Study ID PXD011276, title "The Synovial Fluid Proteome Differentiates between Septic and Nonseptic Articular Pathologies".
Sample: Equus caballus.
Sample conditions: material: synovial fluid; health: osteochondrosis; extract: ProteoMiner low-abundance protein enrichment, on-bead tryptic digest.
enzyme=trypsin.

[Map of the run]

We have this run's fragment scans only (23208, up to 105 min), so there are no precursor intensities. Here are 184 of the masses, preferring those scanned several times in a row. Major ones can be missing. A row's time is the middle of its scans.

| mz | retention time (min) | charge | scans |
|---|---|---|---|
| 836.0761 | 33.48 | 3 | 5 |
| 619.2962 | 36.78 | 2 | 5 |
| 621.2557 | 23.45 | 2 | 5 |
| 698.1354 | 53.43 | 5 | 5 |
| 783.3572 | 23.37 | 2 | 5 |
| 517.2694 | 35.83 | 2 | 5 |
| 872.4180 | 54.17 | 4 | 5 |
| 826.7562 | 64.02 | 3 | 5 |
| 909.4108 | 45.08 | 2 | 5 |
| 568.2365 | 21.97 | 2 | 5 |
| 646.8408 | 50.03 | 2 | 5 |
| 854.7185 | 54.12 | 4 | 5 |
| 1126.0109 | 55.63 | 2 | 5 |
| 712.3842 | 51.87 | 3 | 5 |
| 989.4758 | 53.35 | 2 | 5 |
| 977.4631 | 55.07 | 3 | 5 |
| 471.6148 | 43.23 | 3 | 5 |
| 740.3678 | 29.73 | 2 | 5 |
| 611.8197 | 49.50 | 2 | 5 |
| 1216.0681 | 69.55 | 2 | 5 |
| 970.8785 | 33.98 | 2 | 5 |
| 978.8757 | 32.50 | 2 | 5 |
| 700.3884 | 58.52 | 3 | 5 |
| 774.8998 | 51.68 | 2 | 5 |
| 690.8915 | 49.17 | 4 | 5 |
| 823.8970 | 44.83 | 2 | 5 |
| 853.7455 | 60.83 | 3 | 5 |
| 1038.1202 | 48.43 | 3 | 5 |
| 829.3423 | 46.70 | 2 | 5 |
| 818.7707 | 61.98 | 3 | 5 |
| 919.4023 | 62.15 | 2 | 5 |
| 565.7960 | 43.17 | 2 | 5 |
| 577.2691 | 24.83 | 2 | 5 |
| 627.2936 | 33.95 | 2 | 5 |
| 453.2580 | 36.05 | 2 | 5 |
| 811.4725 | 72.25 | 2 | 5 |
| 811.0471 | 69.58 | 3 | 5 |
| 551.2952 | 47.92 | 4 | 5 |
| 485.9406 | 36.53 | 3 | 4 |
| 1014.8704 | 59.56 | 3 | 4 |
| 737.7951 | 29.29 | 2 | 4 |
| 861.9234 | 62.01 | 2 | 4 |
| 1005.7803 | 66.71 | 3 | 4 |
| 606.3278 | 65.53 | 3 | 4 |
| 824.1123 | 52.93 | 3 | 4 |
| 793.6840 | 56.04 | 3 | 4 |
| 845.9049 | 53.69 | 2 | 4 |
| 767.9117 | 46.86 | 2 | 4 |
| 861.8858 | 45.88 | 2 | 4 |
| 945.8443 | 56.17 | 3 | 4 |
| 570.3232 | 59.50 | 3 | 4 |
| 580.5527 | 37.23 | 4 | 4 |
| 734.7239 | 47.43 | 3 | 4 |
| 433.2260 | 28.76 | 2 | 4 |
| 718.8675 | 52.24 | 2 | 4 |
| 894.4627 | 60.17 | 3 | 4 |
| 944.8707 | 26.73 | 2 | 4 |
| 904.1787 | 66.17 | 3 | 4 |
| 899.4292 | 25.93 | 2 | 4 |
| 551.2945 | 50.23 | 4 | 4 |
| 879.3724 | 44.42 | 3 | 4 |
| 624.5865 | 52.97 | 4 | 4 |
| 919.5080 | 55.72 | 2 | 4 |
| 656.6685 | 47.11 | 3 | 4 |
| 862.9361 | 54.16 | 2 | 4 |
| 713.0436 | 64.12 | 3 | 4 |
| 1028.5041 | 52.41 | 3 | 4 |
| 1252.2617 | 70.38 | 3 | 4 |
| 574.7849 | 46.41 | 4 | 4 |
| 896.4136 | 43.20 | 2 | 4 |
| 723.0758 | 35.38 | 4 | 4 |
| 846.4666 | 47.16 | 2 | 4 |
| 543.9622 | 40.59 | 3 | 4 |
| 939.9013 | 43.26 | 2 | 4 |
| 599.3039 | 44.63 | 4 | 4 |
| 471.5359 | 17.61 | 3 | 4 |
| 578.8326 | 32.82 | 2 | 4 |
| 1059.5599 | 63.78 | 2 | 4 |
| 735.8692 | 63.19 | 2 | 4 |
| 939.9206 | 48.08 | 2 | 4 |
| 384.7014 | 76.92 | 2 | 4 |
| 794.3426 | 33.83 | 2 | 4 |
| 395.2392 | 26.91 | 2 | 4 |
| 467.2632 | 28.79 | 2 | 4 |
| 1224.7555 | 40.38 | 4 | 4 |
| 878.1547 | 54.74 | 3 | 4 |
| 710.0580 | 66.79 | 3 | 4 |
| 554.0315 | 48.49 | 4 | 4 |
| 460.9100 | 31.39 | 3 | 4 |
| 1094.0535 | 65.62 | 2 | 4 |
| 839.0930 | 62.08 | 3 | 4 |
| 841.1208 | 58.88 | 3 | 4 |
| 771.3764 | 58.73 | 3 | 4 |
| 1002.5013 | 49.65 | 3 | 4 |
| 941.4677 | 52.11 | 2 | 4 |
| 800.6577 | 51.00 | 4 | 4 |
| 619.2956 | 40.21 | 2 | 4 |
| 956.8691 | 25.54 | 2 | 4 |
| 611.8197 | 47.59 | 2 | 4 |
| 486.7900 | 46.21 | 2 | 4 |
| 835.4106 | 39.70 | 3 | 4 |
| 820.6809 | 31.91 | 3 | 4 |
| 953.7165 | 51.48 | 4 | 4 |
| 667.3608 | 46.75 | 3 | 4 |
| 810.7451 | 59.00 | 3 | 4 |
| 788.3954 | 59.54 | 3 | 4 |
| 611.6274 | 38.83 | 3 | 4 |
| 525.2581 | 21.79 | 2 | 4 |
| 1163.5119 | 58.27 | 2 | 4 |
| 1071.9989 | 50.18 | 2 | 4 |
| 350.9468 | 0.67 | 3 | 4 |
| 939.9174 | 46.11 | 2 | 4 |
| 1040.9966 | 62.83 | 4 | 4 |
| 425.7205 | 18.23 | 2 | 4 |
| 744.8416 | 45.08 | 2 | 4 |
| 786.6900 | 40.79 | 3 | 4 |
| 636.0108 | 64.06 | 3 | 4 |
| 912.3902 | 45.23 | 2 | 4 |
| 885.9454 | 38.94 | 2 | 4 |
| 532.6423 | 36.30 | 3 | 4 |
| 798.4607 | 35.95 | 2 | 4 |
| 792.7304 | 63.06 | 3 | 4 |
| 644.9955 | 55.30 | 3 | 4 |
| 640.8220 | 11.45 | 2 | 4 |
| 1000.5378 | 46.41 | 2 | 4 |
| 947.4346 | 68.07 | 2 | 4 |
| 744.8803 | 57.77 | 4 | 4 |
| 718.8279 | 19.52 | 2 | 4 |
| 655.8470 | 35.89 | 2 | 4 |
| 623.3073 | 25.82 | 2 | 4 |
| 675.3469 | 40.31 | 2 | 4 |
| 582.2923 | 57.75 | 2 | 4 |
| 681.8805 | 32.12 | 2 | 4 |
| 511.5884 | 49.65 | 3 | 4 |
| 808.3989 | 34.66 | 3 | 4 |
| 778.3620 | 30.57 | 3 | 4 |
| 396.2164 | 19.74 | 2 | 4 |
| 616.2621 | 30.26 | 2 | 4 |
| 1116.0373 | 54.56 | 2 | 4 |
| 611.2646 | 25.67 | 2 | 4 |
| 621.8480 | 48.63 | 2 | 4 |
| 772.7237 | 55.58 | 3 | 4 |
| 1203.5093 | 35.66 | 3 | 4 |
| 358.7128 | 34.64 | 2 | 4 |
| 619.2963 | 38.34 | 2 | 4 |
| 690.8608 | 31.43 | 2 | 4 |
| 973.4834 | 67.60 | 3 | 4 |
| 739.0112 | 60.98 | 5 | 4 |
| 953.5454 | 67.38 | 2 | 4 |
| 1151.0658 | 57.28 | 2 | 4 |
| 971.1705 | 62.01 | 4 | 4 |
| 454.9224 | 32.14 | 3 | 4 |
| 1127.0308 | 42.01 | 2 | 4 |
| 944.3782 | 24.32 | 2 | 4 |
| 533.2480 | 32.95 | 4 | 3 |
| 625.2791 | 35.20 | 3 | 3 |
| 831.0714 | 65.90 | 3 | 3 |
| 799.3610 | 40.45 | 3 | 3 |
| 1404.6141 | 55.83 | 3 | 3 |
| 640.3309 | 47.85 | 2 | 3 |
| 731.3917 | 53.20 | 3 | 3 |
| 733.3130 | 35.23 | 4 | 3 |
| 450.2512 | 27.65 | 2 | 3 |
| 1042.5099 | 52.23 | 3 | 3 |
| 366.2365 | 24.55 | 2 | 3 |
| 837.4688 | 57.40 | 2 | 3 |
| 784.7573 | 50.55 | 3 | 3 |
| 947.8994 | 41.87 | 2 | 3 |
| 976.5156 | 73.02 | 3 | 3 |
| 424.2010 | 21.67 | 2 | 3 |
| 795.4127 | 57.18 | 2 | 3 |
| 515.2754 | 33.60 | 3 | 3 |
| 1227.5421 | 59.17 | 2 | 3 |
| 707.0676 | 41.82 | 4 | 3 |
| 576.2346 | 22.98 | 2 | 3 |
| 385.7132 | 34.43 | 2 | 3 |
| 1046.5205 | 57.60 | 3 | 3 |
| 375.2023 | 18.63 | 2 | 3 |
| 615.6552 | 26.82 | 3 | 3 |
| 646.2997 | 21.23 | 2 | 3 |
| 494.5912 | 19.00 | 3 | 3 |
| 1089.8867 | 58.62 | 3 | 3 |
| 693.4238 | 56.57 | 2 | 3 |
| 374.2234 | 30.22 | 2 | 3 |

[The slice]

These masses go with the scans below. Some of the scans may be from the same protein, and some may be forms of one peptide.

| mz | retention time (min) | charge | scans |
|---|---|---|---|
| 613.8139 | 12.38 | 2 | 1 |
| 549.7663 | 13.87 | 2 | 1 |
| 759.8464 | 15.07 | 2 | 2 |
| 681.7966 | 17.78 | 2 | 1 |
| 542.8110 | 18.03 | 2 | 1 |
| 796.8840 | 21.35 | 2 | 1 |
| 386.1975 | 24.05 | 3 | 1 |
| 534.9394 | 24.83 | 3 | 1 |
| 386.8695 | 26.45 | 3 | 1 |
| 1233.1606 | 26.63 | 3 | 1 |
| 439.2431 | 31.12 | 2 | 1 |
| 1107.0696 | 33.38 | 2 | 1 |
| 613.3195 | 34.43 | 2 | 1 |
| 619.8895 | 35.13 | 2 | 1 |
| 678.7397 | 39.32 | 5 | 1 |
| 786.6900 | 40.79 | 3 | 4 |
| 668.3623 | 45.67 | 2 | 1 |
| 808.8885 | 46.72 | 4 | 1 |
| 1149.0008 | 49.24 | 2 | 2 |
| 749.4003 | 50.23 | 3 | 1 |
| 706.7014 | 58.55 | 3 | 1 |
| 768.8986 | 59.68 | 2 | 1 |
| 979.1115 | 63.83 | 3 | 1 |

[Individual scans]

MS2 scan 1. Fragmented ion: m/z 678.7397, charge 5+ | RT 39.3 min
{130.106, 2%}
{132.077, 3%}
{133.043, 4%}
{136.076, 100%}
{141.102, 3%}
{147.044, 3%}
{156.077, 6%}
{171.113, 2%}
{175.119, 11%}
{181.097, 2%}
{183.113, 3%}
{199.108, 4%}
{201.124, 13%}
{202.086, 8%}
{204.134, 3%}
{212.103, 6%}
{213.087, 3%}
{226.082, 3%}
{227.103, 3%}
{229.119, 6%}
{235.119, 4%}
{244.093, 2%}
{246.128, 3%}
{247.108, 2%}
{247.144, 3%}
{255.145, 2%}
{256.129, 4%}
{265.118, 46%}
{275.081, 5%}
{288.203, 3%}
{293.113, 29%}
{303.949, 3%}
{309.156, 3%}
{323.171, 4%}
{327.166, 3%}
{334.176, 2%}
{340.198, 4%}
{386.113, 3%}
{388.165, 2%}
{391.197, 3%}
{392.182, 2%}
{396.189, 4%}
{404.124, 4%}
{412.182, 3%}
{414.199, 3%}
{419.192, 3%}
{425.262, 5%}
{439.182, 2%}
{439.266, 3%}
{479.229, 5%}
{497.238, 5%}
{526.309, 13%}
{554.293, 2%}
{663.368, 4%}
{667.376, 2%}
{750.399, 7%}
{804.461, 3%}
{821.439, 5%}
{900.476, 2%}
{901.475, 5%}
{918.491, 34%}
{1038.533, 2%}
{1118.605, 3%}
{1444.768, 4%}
Fragment annotation:
- 175.119: y1
- 288.203: y2
- 425.262: y3
- 526.309: y4
- 663.368: y5
- 750.399: y6
- 821.439: y7
- 918.491: y8
- 1118.605: y10
- 1444.768: y13
- 293.113: b2
- 392.182: b3
- 255.145: y4-NH3^2+
- 900.476: y8-H2O
- 265.118: a2
- 171.113: internal-PT-CO
- 181.097: internal-PT-H2O
- 183.113: internal-LS-H2O
- 199.108: internal-PT
- 201.124: internal-LS
- 212.103: internal-PN
- 226.082: internal-EN-H2O
- 229.119: internal-EV
- 235.119: internal-HP
- 244.093: internal-EN
- 256.129: internal-PAS
- 275.081: internal-NC[Carbamidomethyl]
- 309.156: internal-PTQ-H2O
- 327.166: internal-PTQ
- 340.198: internal-PNK
- 386.113: internal-ENC[Carbamidomethyl]-H2O
- 388.165: internal-NC[Carbamidomethyl]L
- 404.124: internal-ENC[Carbamidomethyl]
- 414.199: internal-PTQS
- 439.266: internal-PNKV
- 554.293: internal-PNKVD
- 667.376: internal-PNKVDL
- 133.043: imm. C(cam)
- 136.076: imm. Y
Putative IDs:
1) YEVENC[Carbamidomethyl]LPNKVDLSFHPTQSLPASHTHLR (prob. 90%)
From: Alpha-2-macroglobulin (A2M, F6QAD8)

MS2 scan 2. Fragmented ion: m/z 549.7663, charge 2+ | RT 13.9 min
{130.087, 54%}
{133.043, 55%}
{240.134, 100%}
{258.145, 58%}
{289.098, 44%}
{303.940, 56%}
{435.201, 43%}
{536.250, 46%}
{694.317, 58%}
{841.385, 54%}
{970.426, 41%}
Fragment annotation:
- 435.201: y3
- 536.250: y4
- 694.317: y6
- 841.385: y7
- 970.426: y8
- 258.145: b2
- 130.087: y1-NH3
- 240.134: b2-H2O
- 289.098: internal-C[Carbamidomethyl]Q
- 133.043: imm. C(cam)
Putative IDs:
1) KEFSATC[Carbamidomethyl]QK (prob. 99%)
From: Complement component 4 binding protein alpha (C4BPA, A0A3Q2HVB6)

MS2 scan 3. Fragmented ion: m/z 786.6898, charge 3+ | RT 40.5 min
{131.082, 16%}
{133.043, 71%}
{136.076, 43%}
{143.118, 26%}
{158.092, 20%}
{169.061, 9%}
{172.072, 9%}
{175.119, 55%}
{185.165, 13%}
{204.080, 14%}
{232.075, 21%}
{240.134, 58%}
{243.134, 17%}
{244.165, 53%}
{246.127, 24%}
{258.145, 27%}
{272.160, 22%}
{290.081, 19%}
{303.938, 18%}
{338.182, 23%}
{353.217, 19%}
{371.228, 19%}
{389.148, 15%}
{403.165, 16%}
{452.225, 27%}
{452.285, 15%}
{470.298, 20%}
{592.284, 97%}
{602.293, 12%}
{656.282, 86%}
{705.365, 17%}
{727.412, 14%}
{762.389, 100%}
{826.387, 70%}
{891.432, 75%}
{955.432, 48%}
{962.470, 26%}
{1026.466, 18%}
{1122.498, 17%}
Fragment annotation:
- 175.119: y1
- 338.182: y2
- 452.225: y3
- 656.282: y5
- 826.387: y7
- 955.432: y8
- 1026.466: y9
- 258.145: b2
- 371.228: b3
- 470.298: b4
- 158.092: y1-NH3
- 592.284: y5-CH4SO
- 705.365: y6-CH4SO
- 762.389: y7-CH4SO
- 891.432: y8-CH4SO
- 962.470: y9-CH4SO
- 1122.498: y10-CH4SO
- 240.134: b2-H2O
- 353.217: b3-H2O
- 452.285: b4-H2O
- 172.072: internal-GN
- 204.080: internal-C[Carbamidomethyl]A-CO
- 232.075: internal-C[Carbamidomethyl]A
- 243.134: internal-LE
- 290.081: internal-EC[Carbamidomethyl]
- 389.148: internal-VEC[Carbamidomethyl]
- 403.165: internal-EC[Carbamidomethyl]L
- 133.043: imm. C(cam)
- 136.076: imm. Y
Putative IDs:
1) EKLVEC[Carbamidomethyl]LEGNC[Carbamidomethyl]AEGLGM[Oxidation]NYR (prob. 99%)
From: Prothrombin (F2, F7BFJ1)

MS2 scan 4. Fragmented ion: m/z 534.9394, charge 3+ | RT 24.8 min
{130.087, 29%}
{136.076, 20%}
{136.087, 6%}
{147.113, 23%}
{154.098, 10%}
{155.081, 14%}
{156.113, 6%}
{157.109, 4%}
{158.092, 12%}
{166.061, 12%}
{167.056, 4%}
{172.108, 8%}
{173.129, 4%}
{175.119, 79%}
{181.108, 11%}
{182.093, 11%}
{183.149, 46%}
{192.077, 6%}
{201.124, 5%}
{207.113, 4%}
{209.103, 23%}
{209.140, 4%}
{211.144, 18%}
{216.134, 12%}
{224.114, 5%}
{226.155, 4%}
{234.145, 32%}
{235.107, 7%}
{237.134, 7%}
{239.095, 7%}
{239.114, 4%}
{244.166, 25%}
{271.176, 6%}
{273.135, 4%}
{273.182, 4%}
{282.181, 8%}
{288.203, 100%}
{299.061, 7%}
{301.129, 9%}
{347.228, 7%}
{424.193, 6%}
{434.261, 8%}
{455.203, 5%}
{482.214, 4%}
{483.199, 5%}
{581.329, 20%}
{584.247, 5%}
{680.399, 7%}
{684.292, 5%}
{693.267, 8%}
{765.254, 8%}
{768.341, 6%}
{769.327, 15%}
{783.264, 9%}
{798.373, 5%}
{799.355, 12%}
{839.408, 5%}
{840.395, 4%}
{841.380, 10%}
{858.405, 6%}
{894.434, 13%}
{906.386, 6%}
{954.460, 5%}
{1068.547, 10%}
Fragment annotation:
- 147.113: y1
- 234.145: y2
- 347.228: y3
- 434.261: y4
- 581.329: y5
- 680.399: y6
- 130.087: y1-NH3
- 216.134: y2-H2O
- 182.093: b2-H2O
- 482.214: b4-H2O
- 483.199: b4-NH3
- 584.247: b5-NH3
- 768.341: b7-H2O
- 769.327: b7-NH3
- 906.386: b8-NH3
- 172.108: a2
- 424.193: internal-HTAN
- 136.076: imm. Y
Putative IDs:
1) QAYHTANHVFSLSK (prob. 90%)
From: Alpha-2-macroglobulin (A2M, F6QAD8)

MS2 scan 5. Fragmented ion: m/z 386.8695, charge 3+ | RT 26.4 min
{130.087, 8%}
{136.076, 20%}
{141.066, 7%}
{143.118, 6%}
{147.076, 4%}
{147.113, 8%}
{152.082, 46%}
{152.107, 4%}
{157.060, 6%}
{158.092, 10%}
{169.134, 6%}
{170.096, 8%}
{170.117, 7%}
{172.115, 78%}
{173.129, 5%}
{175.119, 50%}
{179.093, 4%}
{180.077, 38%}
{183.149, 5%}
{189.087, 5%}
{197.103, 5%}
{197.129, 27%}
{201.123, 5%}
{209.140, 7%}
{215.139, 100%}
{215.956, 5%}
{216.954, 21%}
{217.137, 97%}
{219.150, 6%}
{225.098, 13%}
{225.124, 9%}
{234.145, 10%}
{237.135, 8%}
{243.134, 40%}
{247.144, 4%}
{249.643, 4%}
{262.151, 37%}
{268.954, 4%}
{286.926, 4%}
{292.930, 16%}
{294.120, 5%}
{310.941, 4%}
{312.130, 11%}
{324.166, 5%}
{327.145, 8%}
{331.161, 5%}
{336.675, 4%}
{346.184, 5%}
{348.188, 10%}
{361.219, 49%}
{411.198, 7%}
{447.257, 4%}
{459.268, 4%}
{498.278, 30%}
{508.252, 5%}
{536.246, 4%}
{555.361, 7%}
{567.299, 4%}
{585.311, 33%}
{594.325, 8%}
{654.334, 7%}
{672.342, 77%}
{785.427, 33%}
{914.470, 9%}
Fragment annotation:
- 175.119: y1
- 262.151: y2
- 361.219: y3
- 498.278: y4
- 249.643: y4^2+
- 585.311: y5
- 672.342: y6
- 336.675: y6^2+
- 785.427: y7
- 914.470: y8
- 158.092: y1-NH3
- 567.299: y5-H2O
- 654.334: y6-H2O
- 217.137: a2
- 173.129: internal-LS-CO
- 197.103: internal-SH-CO
- 201.123: internal-LS
- 209.140: internal-HV-CO
- 215.139: internal-LE-CO
- 225.098: internal-SH
- 225.124: internal-LE-H2O
- 237.135: internal-HV
- 243.134: internal-LE
- 294.120: internal-SSH-H2O
- 312.130: internal-SSH
- 324.166: internal-SHV
- 411.198: internal-SSHV
Putative IDs:
1) MLELSSHVSR (prob. 99%)
From: Alpha-2-macroglobulin (A2M, F6QAD8)

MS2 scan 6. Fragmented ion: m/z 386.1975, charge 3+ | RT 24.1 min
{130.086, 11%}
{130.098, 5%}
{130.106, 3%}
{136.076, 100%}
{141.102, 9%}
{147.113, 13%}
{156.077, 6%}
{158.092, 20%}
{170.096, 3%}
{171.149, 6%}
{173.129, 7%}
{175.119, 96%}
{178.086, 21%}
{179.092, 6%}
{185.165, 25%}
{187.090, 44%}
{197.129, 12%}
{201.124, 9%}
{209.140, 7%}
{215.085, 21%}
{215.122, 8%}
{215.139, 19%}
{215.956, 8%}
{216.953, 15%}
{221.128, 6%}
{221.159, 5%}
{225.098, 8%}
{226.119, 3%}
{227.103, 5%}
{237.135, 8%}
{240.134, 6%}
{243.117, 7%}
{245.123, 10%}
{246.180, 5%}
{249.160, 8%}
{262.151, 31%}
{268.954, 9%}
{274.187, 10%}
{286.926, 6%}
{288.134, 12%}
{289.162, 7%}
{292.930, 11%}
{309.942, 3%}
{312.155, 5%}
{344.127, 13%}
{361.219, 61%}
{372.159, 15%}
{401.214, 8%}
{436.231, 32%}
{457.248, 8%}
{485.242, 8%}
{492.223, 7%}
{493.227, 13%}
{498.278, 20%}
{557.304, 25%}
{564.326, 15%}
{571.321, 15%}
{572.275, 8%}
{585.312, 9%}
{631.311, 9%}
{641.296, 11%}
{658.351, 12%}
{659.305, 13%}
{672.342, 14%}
Compared with scan 5, the neutral mass is about 2.02 Da lighter. Shared peaks include scan 5's y1, y2, y3, y4, y5 and y6.
Fragment annotation:
- 175.119: y1
- 262.151: y2
- 361.219: y3
- 498.278: y4
- 585.312: y5
- 672.342: y6
- 372.159: b3
- 485.242: b4
- 572.275: b5
- 659.305: b6
- 158.092: y1-NH3
- 245.123: y2-NH3
- 197.129: b2-CH4SO
- 243.117: b2-H2O
- 641.296: b6-H2O
- 457.248: a4
- 631.311: a6
- 312.155: internal-E[Dehydrated]LS
Putative IDs:
1) M[Oxidation]LE[Dehydrated]LSSHVSR (prob. 80%)
2) other (prob. 20%)
From: Alpha-2-macroglobulin (A2M, F6QAD8), if the peptide is right

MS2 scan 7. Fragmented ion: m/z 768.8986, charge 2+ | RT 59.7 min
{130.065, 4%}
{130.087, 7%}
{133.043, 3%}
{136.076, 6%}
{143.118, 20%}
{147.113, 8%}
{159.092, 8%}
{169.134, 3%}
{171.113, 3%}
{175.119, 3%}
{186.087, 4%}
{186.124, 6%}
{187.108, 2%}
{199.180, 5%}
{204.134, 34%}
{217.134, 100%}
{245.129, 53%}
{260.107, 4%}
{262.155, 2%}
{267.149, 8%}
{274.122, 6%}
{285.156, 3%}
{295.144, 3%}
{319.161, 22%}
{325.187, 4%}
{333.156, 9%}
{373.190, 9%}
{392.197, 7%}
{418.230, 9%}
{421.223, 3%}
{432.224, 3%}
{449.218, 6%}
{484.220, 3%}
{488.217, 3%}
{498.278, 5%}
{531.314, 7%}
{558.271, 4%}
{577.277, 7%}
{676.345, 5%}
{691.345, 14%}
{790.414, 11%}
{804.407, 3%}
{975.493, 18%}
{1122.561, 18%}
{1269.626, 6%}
Fragment annotation:
- 147.113: y1
- 204.134: y2
- 319.161: y3
- 418.230: y4
- 531.314: y5
- 691.345: y6
- 790.414: y7
- 975.493: y9
- 1122.561: y10
- 1269.626: y11
- 171.113: b2
- 130.087: y1-NH3
- 186.124: y2-H2O
- 187.108: y2-NH3
- 143.118: a2
- 285.156: internal-GQV
- 333.156: internal-FGQ
- 373.190: internal-VC[Carbamidomethyl]L
- 392.197: internal-PFF
- 432.224: internal-FGQV
- 449.218: internal-PFFG
- 488.217: internal-C[Carbamidomethyl]LVD
- 577.277: internal-PFFGQ
- 676.345: internal-PFFGQV
- 133.043: imm. C(cam)
Putative IDs:
1) GIPFFGQVC[Carbamidomethyl]LVDGK (prob. 99%)
From: Alpha-2-macroglobulin (A2M, F6QAD8)

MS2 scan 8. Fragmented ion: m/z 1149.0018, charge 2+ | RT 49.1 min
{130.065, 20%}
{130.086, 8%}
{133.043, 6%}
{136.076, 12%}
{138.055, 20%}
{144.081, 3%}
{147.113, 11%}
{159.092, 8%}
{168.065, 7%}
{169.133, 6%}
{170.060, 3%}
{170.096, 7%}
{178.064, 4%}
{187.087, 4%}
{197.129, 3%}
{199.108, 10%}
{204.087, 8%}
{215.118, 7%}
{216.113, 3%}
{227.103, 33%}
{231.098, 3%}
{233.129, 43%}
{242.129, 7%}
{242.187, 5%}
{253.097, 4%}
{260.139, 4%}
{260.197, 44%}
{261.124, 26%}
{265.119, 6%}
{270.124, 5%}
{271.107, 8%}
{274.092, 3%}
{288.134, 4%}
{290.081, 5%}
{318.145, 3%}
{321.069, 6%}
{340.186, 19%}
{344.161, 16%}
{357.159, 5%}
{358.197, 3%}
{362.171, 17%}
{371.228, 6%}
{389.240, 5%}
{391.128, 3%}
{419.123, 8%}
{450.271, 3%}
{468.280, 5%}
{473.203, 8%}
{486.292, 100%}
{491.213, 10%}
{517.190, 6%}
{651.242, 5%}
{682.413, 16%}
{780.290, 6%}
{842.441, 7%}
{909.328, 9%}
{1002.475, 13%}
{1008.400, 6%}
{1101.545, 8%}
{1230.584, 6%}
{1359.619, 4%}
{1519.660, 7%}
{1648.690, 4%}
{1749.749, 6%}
Fragment annotation:
- 147.113: y1
- 260.197: y2
- 389.240: y3
- 486.292: y4
- 682.413: y6
- 842.441: y7
- 1002.475: y8
- 1101.545: y9
- 1230.584: y10
- 1359.619: y11
- 1519.660: y12
- 1648.690: y13
- 1749.749: y14
- 288.134: b2
- 130.086: y1-NH3
- 242.187: y2-H2O
- 371.228: y3-H2O
- 468.280: y4-H2O
- 270.124: b2-H2O
- 260.139: a2
- 169.133: internal-PV-CO
- 197.129: internal-PV
- 199.108: internal-TP
- 227.103: internal-PE
- 231.098: internal-TE
- 233.129: internal-PY-CO
- 261.124: internal-PY
- 265.119: internal-YT
- 290.081: internal-EC[Carbamidomethyl]
- 321.069: internal-C[Carbamidomethyl]C[Carbamidomethyl]
- 340.186: internal-PEL
- 344.161: internal-TPY-H2O
- 357.159: internal-C[Carbamidomethyl]PV
- 362.171: internal-TPY
- 391.128: internal-TEC[Carbamidomethyl]
- 419.123: internal-EC[Carbamidomethyl]E
- 491.213: internal-PYTE
- 517.190: internal-VC[Carbamidomethyl]C[Carbamidomethyl]P
- 651.242: internal-PYTEC[Carbamidomethyl]
- 780.290: internal-PYTEC[Carbamidomethyl]E
- 133.043: imm. C(cam)
- 136.076: imm. Y
- 159.092: imm. W
Putative IDs:
1) WTPYTEC[Carbamidomethyl]EEVC[Carbamidomethyl]C[Carbamidomethyl]PVPELK (prob. 99%)
From: Complement component 4 binding protein alpha (C4BPA, A0A3Q2HVB6)

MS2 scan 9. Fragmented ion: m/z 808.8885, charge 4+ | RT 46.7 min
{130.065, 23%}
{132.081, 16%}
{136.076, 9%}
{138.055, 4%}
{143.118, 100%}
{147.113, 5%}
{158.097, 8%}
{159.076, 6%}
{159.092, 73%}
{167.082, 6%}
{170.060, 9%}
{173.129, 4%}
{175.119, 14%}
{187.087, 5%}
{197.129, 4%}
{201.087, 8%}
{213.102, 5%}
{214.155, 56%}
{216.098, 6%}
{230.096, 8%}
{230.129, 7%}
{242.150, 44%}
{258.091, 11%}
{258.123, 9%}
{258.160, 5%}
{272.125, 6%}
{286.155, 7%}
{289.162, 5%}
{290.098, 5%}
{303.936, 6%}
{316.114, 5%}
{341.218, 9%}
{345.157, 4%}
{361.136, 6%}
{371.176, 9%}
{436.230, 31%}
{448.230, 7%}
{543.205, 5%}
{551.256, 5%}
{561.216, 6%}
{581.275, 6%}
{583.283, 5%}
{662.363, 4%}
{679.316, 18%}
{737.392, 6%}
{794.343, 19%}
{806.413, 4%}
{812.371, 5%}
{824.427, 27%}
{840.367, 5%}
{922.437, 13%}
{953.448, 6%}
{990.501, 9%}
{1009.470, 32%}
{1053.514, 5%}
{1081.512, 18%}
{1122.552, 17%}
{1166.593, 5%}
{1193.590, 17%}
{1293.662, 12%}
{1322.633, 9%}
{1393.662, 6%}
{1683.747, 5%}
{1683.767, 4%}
Fragment annotation:
- 175.119: y1
- 289.162: y2
- 436.230: y3
- 551.256: y4
- 679.316: y5
- 794.343: y6
- 922.437: y7
- 1009.470: y8
- 1122.552: y9
- 1193.590: y10
- 1322.633: y11
- 1393.662: y12
- 242.150: b2
- 341.218: b3
- 737.392: b7
- 824.427: b8
- 1081.512: b10
- 1293.662: b12
- 662.363: b6-H2O
- 806.413: b8-H2O
- 143.118: a1
- 214.155: a2
- 1053.514: a10
- 159.076: internal-AS
- 201.087: internal-AE
- 230.096: internal-PC[Carbamidomethyl]-CO
- 230.129: internal-WA-CO
- 258.091: internal-PC[Carbamidomethyl]
- 258.123: internal-WA
- 258.160: internal-VW-CO
- 272.125: internal-AEA
- 286.155: internal-VW
- 290.098: internal-SSD
- 316.114: internal-DAE
- 345.157: internal-WAS
- 361.136: internal-ASSD
- 371.176: internal-PC[Carbamidomethyl]L
- 159.092: imm. W
Putative IDs:
1) [Carbamidomethyl]-LAVTTHGSPC[Carbamidomethyl]LVWASSDAEALSKDQDFNR (prob. 70%)
2) other (prob. 30%)
From: Prothrombin (F2, F7BFJ1), if the peptide is right

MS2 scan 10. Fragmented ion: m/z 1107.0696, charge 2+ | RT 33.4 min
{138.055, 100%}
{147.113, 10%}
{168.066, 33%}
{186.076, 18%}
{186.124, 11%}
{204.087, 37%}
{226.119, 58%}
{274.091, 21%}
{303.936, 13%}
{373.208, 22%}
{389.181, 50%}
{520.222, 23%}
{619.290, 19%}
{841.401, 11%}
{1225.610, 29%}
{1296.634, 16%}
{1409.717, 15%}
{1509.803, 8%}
Fragment annotation:
- 147.113: y1
- 373.208: y3
- 841.401: y7
- 1225.610: y11
- 1296.634: y12
- 1409.717: y13
- 186.124: b2
- 1509.803: b14
- 389.181: internal-PQY
- 520.222: internal-PQYM
- 619.290: internal-PQYMV
Putative IDs:
1) GKPQYMVLAPSSLHTETPEK (prob. 90%)
From: Alpha-2-macroglobulin (A2M, F6QAD8)

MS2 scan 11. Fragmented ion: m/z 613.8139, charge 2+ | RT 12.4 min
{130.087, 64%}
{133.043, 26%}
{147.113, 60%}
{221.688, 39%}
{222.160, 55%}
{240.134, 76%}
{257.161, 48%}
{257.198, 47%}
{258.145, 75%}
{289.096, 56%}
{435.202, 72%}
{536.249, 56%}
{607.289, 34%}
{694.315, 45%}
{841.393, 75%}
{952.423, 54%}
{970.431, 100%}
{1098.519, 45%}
Against scan 2, this peptide measures about 128.10 Da heavier. Shared peaks include scan 2's y3, y4, y6, y7 and y8.
Fragment annotation:
- 147.113: y1
- 435.202: y3
- 536.249: y4
- 607.289: y5
- 694.315: y6
- 841.393: y7
- 970.431: y8
- 1098.519: y9
- 257.198: b2
- 130.087: y1-NH3
- 257.161: y2-H2O
- 258.145: y2-NH3
- 952.423: y8-H2O
- 289.096: internal-C[Carbamidomethyl]Q
- 133.043: imm. C(cam)
Putative IDs:
1) KKEFSATC[Carbamidomethyl]QK (prob. 99%)
From: Complement component 4 binding protein alpha (C4BPA, A0A3Q2HVB6)

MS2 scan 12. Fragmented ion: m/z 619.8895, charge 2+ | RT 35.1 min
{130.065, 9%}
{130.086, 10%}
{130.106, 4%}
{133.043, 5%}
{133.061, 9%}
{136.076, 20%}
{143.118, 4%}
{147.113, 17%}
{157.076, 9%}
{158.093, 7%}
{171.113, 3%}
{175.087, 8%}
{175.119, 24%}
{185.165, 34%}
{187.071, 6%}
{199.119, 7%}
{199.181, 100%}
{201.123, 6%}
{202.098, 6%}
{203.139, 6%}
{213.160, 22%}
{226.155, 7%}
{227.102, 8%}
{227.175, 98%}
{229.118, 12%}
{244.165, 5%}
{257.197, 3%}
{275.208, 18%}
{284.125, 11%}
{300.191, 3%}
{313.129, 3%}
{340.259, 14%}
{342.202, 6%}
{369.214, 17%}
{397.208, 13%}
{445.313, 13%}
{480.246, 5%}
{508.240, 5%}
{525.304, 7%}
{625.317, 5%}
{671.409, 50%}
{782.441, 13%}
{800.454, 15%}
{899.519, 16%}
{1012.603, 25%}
Fragment annotation:
- 147.113: y1
- 275.208: y2
- 445.313: y4
- 671.409: y6
- 800.454: y7
- 899.519: y8
- 1012.603: y9
- 227.175: b2
- 340.259: b3
- 130.086: y1-NH3
- 257.197: y2-H2O
- 782.441: y7-H2O
- 199.181: a2
- 143.118: internal-GI-CO
- 171.113: internal-GI
- 185.165: internal-LV-CO
- 187.071: internal-EG
- 201.123: internal-VE-CO
- 213.160: internal-LV
- 227.102: internal-EP
- 229.118: internal-VE
- 284.125: internal-PEG
- 342.202: internal-LVE
- 397.208: internal-PEGI
- 525.304: internal-PEGIK
Putative IDs:
1) LLLVEPEGIKK (prob. 99%)
From: Alpha-2-macroglobulin (A2M, F6QAD8)

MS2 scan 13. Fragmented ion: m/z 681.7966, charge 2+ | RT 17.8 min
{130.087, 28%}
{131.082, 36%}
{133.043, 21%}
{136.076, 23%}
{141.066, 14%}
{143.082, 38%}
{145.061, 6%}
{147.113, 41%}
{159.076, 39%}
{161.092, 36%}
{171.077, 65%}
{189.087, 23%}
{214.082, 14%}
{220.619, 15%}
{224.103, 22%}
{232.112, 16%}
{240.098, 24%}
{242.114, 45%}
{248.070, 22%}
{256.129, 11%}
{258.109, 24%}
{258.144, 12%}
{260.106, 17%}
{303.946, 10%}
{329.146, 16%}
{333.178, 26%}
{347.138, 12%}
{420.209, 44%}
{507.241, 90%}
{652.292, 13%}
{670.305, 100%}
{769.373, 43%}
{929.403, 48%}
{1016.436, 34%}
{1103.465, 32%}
Fragment annotation:
- 147.113: y1
- 333.178: y3
- 420.209: y4
- 507.241: y5
- 670.305: y6
- 769.373: y7
- 929.403: y8
- 1016.436: y9
- 1103.465: y10
- 159.076: b2
- 130.087: y1-NH3
- 258.144: y2-H2O
- 652.292: y6-H2O
- 141.066: b2-H2O
- 242.114: b3-H2O
- 329.146: b4-H2O
- 131.082: a2
- 145.061: internal-SG
- 161.092: internal-ST-CO
- 171.077: internal-ST-H2O
- 189.087: internal-ST
- 232.112: internal-C[Carbamidomethyl]V-CO
- 248.070: internal-SC[Carbamidomethyl]
- 260.106: internal-C[Carbamidomethyl]V
- 347.138: internal-SC[Carbamidomethyl]V
- 133.043: imm. C(cam)
- 136.076: imm. Y
Putative IDs:
1) ASTSSC[Carbamidomethyl]VYSSGEK (prob. 99%)
From: Complement component 4 binding protein alpha (C4BPA, A0A3Q2HVB6)

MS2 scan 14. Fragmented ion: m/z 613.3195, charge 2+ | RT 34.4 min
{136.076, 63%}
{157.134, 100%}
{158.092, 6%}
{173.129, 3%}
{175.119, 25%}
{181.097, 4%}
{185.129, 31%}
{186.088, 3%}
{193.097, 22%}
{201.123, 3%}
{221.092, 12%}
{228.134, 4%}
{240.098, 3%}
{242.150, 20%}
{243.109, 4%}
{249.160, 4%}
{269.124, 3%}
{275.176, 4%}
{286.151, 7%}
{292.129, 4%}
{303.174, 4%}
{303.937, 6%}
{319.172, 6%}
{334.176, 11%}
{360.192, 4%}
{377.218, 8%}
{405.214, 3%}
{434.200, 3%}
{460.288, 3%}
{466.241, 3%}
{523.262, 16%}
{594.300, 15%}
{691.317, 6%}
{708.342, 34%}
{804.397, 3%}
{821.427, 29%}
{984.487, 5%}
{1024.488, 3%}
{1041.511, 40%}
Fragment annotation:
- 175.119: y1
- 303.174: y2
- 466.241: y3
- 523.262: y4
- 594.300: y5
- 708.342: y6
- 821.427: y7
- 984.487: y8
- 1041.511: y9
- 185.129: b2
- 242.150: b3
- 405.214: b4
- 158.092: y1-NH3
- 286.151: y2-NH3
- 691.317: y6-NH3
- 804.397: y7-NH3
- 1024.488: y9-NH3
- 157.134: a2
- 377.218: a4
- 186.088: internal-NA
- 193.097: internal-GY-CO
- 221.092: internal-GY
- 228.134: internal-LN
- 243.109: internal-NAG
- 292.129: internal-YQ
- 334.176: internal-IGY
- 136.076: imm. Y
Putative IDs:
1) AIGYLNAGYQR (prob. 99%)
From: Alpha-2-macroglobulin (A2M, F6QAD8)

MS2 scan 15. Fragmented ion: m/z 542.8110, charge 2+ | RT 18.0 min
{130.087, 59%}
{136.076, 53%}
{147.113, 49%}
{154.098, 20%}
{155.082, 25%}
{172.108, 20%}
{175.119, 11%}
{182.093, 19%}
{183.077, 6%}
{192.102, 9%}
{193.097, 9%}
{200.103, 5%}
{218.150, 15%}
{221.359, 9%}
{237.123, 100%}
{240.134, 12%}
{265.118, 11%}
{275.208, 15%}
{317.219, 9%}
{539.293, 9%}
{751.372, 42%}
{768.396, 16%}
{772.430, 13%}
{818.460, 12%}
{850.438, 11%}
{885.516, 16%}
Fragment annotation: none
Putative IDs: no peptide assigned

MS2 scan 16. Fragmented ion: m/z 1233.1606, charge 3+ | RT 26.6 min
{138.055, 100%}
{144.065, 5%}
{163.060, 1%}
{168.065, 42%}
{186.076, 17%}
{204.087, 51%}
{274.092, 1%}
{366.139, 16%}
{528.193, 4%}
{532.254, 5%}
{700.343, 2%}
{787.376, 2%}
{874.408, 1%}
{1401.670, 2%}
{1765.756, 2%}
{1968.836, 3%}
Fragment annotation:
- 532.254: y4
- 700.343: y6
- 787.376: y7
- 874.408: y8
- 138.055: HexNAc fragment
- 144.065: HexNAc fragment
- 168.065: HexNAc-2H2O
- 186.076: HexNAc-H2O
- 204.087: HexNAc
- 366.139: HexHexNAc
- 528.193: Hex2HexNAc
- 1765.756: Y0
- 1968.836: Y1
Putative IDs:
1) LSC[Carbamidomethyl]NSSGWSSPAPQC[Carbamidomethyl]K, glycosylated (about 1931 Da of glycan, composition uncertain), taking the precursor as the M+1 isotope peak (prob. 90%)
From: Complement component 4 binding protein alpha (C4BPA, A0A3Q2HVB6)

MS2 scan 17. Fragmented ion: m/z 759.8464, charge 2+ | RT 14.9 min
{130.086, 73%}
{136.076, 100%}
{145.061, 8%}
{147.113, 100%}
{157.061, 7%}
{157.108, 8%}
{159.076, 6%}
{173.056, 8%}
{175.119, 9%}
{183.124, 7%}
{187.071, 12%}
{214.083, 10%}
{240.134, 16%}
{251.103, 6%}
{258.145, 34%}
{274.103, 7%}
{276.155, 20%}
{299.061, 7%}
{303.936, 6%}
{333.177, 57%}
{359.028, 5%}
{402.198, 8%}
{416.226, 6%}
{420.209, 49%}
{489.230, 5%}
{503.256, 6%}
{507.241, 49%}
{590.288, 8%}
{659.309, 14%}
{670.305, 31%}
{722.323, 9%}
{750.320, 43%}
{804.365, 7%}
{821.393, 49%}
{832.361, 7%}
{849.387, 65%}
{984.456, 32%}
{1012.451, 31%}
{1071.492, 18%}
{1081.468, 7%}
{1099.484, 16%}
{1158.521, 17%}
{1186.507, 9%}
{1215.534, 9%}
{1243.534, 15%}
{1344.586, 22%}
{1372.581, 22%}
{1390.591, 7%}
Against scan 13, the neutral mass is about 156.10 Da heavier. Shared peaks include scan 13's y1, y3, y4, y5 and y6.
Fragment annotation:
- 147.113: y1
- 276.155: y2
- 333.177: y3
- 420.209: y4
- 507.241: y5
- 670.305: y6
- 416.226: b4
- 503.256: b5
- 590.288: b6
- 750.320: b7
- 849.387: b8
- 1012.451: b9
- 1099.484: b10
- 1186.507: b11
- 1243.534: b12
- 1372.581: b13
- 130.086: y1-NH3
- 258.145: y2-H2O
- 402.198: y4-H2O
- 489.230: y5-H2O
- 832.361: b8-NH3
- 1081.468: b10-H2O
- 722.323: a7
- 821.393: a8
- 984.456: a9
- 1071.492: a10
- 1158.521: a11
- 1215.534: a12
- 1344.586: a13
- 145.061: internal-SG
- 159.076: internal-AS
- 187.071: internal-GE
- 251.103: internal-YS
- 274.103: internal-SGE
- 136.076: imm. Y
Putative IDs:
1) RASTSSC[Carbamidomethyl]VYSSGEK (prob. 99%)
From: Complement component 4 binding protein alpha (C4BPA, A0A3Q2HVB6)

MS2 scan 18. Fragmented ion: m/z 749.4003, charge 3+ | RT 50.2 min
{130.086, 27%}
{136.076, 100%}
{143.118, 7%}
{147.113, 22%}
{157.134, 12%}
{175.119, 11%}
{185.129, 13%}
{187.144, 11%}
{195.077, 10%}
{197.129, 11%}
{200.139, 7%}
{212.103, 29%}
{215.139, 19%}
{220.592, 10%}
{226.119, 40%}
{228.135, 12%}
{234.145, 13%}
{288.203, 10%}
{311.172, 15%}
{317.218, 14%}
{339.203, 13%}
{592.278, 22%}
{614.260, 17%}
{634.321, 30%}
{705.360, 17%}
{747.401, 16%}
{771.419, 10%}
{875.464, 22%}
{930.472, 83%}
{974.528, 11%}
Fragment annotation:
- 147.113: y1
- 317.218: y3
- 592.278: y5
- 705.360: y6
- 930.472: y8
- 634.321: b6
- 747.401: b7
- 875.464: b8
- 974.528: b9
- 771.419: b14^2+
- 130.086: y1-NH3
- 157.134: internal-AL-CO
- 185.129: internal-AL
- 187.144: internal-TI-CO
- 197.129: internal-TI-H2O
- 200.139: internal-QV-CO
- 215.139: internal-TI
- 226.119: internal-PQ
- 228.135: internal-QV
- 339.203: internal-IPQ
- 614.260: internal-PQIC[Carbamidomethyl]D
Putative IDs:
1) KESAFALQVQTIPQIC[Carbamidomethyl]DGLK (prob. 90%)
From: Alpha-2-macroglobulin (A2M, F6QAD8)

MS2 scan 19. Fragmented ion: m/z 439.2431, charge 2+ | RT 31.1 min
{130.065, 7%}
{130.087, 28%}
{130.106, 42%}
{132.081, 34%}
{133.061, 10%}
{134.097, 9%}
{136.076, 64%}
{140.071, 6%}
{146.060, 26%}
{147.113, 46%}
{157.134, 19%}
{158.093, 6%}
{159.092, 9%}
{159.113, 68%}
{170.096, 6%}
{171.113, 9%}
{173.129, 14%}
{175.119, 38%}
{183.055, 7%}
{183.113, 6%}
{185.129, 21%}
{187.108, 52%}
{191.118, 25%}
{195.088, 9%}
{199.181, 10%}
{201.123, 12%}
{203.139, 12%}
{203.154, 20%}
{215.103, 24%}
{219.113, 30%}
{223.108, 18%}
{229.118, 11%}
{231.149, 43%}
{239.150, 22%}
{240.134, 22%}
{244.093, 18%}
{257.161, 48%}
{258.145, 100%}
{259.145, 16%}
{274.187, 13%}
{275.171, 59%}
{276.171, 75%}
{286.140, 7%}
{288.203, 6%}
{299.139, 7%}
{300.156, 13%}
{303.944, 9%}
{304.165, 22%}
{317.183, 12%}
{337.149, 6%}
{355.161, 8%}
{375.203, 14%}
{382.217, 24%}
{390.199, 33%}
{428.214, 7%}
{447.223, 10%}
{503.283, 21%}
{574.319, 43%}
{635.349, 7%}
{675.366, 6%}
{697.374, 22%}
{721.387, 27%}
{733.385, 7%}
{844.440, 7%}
Fragment annotation:
- 147.113: y1
- 503.283: y4
- 574.319: y5
- 721.387: y6
- 304.165: b3
- 375.203: b4
- 130.087: y1-NH3
- 276.171: a3
Putative IDs:
1) GVFAENLK (prob. 60%)
2) other (prob. 40%)
From: Multidrug resistance-associated protein 1 (ABCC2, A0A3Q2I0Y3), if the peptide is right

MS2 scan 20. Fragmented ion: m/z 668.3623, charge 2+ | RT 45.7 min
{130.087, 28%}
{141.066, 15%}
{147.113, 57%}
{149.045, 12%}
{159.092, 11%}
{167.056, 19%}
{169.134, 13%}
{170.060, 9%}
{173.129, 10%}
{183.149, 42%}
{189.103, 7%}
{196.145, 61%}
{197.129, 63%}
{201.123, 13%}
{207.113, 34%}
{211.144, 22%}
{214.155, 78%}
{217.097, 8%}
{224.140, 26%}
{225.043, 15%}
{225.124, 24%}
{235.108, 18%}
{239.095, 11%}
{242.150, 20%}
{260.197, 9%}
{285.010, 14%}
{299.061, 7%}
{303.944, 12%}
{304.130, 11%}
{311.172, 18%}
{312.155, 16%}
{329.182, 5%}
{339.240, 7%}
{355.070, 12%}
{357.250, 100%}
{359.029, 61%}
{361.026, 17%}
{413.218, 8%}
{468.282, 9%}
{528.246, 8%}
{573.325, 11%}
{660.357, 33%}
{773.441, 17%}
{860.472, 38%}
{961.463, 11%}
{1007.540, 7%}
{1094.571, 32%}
Fragment annotation:
- 147.113: y1
- 260.197: y2
- 357.250: y3
- 573.325: y5
- 660.357: y6
- 773.441: y7
- 860.472: y8
- 1007.540: y9
- 1094.571: y10
- 242.150: b2
- 329.182: b3
- 130.087: y1-NH3
- 339.240: y3-H2O
- 468.282: y4-H2O
- 224.140: b2-H2O
- 225.124: b2-NH3
- 311.172: b3-H2O
- 312.155: b3-NH3
- 961.463: b9-H2O
- 214.155: a2
- 173.129: internal-LS-CO
- 183.149: internal-PI-CO
- 201.123: internal-LS
- 207.113: internal-SF-CO
- 211.144: internal-PI
- 217.097: internal-SF-H2O
- 235.108: internal-SF
Putative IDs:
1) QLSFSLSSEPIK (prob. 99%)
From: Alpha-2-macroglobulin (A2M, F6QAD8)

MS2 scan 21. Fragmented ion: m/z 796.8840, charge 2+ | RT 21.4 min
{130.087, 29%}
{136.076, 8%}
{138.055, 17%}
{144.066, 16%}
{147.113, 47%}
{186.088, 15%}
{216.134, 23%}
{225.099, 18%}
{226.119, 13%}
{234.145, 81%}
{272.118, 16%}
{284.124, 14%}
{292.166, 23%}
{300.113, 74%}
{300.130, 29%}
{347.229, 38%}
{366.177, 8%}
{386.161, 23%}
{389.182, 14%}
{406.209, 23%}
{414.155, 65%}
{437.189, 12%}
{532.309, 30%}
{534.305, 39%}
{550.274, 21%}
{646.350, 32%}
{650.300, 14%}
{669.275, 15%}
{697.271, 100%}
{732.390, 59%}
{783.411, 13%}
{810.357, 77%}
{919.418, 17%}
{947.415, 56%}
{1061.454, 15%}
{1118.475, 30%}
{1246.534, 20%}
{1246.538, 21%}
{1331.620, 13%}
Fragment annotation:
- 147.113: y1
- 234.145: y2
- 347.229: y3
- 532.309: y5
- 646.350: y6
- 783.411: y7
- 300.113: b2
- 414.155: b3
- 697.271: b6
- 810.357: b7
- 947.415: b8
- 1061.454: b9
- 1118.475: b10
- 1246.538: b11
- 130.087: y1-NH3
- 216.134: y2-H2O
- 272.118: a2
- 386.161: a3
- 669.275: a6
- 919.418: a8
- 186.088: internal-GQ
- 284.124: internal-PGE
- 300.130: internal-NGQ
- 437.189: internal-HNGQ
Putative IDs:
1) C[Pyro-carbamidomethyl]RNPGELHNGQISK (prob. 75%)
2) other (prob. 25%)
From: Complement component 4 binding protein alpha (C4BPA, A0A3Q2HVB6), if the peptide is right

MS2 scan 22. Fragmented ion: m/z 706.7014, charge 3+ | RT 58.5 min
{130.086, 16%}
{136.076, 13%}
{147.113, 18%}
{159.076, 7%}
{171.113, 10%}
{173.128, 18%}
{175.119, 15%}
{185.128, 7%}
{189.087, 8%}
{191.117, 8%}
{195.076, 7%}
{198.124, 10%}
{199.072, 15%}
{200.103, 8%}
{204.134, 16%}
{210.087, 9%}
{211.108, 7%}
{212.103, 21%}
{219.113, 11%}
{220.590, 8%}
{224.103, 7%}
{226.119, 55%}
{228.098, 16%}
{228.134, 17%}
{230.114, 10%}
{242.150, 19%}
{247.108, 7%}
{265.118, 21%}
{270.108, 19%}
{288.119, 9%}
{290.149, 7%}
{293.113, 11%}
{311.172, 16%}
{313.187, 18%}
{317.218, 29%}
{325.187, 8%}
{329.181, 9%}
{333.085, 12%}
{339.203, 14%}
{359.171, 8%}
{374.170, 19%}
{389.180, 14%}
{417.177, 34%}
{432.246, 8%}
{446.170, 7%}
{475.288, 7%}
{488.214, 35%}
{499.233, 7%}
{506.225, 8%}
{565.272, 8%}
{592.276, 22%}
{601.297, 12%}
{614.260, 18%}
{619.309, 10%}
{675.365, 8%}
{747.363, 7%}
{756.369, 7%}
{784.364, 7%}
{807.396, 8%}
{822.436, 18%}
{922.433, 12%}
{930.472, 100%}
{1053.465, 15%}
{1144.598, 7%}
Against scan 18, this peptide measures about 128.10 Da lighter. Recurring here: that scan's y1, y3, y5 and y8. Moved by the same mass: that scan's b6 to 506.225 (b5 here), b7 to 619.309 (b6 here), b8 to 747.363 (b7 here).
Fragment annotation:
- 147.113: y1
- 317.218: y3
- 432.246: y4
- 592.276: y5
- 930.472: y8
- 1144.598: y10
- 288.119: b3
- 506.225: b5
- 619.309: b6
- 747.363: b7
- 130.086: y1-NH3
- 199.072: b2-H2O
- 270.108: b3-H2O
- 417.177: b4-H2O
- 488.214: b5-H2O
- 601.297: b6-H2O
- 189.087: a2
- 290.149: internal-AFA
- 311.172: internal-VQT-H2O
- 313.187: internal-ALQ
- 329.181: internal-VQT
- 333.085: internal-C[Carbamidomethyl]DG
- 339.203: internal-IPQ
- 446.170: internal-IC[Carbamidomethyl]DG
- 499.233: internal-PQIC[Carbamidomethyl]
- 614.260: internal-PQIC[Carbamidomethyl]D
Putative IDs:
1) ESAFALQVQTIPQIC[Carbamidomethyl]DGLK (prob. 99%)
From: Alpha-2-macroglobulin (A2M, F6QAD8)

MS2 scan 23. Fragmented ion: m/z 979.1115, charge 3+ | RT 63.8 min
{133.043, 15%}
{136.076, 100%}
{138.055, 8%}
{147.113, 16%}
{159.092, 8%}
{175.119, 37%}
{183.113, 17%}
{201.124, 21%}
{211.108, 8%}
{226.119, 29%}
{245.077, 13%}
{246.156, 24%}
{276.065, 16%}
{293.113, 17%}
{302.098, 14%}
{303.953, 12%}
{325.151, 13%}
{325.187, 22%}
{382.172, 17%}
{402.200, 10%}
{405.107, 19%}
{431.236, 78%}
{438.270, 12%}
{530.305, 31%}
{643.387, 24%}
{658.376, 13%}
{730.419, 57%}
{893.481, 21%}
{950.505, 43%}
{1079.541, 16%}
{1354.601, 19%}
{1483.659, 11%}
Fragment annotation:
- 175.119: y1
- 246.156: y2
- 431.236: y4
- 530.305: y5
- 643.387: y6
- 730.419: y7
- 893.481: y8
- 950.505: y9
- 1079.541: y10
- 1354.601: y12
- 1483.659: y13
- 211.108: b2-H2O
- 325.151: b3-H2O
- 382.172: b4-H2O
- 201.124: a2
- 245.077: internal-DE
- 276.065: internal-C[Carbamidomethyl]D
- 293.113: internal-YE
- 302.098: internal-DEG
- 405.107: internal-EC[Carbamidomethyl]D
- 133.043: imm. C(cam)
- 136.076: imm. Y
- 159.092: imm. W
Putative IDs:
1) EVNGFWTNEVLYEC[Carbamidomethyl]DEGYSLVGQAR (prob. 90%)
From: Complement component 4 binding protein alpha (C4BPA, A0A3Q2HVB6)

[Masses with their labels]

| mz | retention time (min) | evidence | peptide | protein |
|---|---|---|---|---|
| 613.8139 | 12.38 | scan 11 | KKEFSATC[Carbamidomethyl]QK | C4BPA |
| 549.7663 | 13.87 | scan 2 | KEFSATC[Carbamidomethyl]QK | C4BPA |
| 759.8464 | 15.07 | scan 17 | RASTSSC[Carbamidomethyl]VYSSGEK | C4BPA |
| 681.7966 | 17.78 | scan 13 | ASTSSC[Carbamidomethyl]VYSSGEK | C4BPA |
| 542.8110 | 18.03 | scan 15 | not assigned | - |
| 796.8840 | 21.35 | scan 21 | C[Pyro-carbamidomethyl]RNPGELHNGQISK (uncertain) | C4BPA, if the peptide is right |
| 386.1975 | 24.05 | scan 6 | M[Oxidation]LE[Dehydrated]LSSHVSR (uncertain) | A2M, if the peptide is right |
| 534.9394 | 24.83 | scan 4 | QAYHTANHVFSLSK | A2M |
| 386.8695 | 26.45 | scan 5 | MLELSSHVSR | A2M |
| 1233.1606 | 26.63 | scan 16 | LSC[Carbamidomethyl]NSSGWSSPAPQC[Carbamidomethyl]K with an N-glycan of about 1931 Da, composition not settled, taking the precursor as the M+1 isotope peak | C4BPA |
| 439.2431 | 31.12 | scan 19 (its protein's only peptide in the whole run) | GVFAENLK (uncertain) | ABCC2, if the peptide is right (rests on one peptide) |
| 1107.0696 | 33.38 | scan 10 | GKPQYMVLAPSSLHTETPEK | A2M |
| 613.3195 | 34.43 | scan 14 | AIGYLNAGYQR | A2M |
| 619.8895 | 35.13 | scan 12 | LLLVEPEGIKK | A2M |
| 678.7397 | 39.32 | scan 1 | YEVENC[Carbamidomethyl]LPNKVDLSFHPTQSLPASHTHLR | A2M |
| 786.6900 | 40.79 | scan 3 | EKLVEC[Carbamidomethyl]LEGNC[Carbamidomethyl]AEGLGM[Oxidation]NYR | Prothrombin (F7BFJ1) |
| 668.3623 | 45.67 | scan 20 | QLSFSLSSEPIK | A2M |
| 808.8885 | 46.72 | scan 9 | [Carbamidomethyl]-LAVTTHGSPC[Carbamidomethyl]LVWASSDAEALSKDQDFNR (uncertain) | Prothrombin (F7BFJ1), if the peptide is right |
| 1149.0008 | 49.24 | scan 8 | WTPYTEC[Carbamidomethyl]EEVC[Carbamidomethyl]C[Carbamidomethyl]PVPELK | C4BPA |
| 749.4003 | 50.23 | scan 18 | KESAFALQVQTIPQIC[Carbamidomethyl]DGLK | A2M |
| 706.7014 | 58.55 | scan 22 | ESAFALQVQTIPQIC[Carbamidomethyl]DGLK | A2M |
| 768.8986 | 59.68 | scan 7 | GIPFFGQVC[Carbamidomethyl]LVDGK | A2M |
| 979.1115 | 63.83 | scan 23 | EVNGFWTNEVLYEC[Carbamidomethyl]DEGYSLVGQAR | C4BPA |

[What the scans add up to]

- Scans 1, 4, 5, 7, 10, 12, 14, 18, 20 and 22: 10 peptides of Alpha-2-macroglobulin (A2M, F6QAD8). These scans cover residues 27-46, 189-200, 363-376, 445-458, 560-588, 897-907, 999-1009, 1332-1351 and 1393-1402 of its 1467 residues. Scan 6 may belong here too.
- Scans 2, 8, 11, 13, 16, 17 and 23: 7 peptides of Complement component 4 binding protein alpha (C4BPA, A0A3Q2HVB6). These scans cover residues 474-491, 501-514, 522-531 and 558-598 of its 714 residues. Scan 21 may belong here too.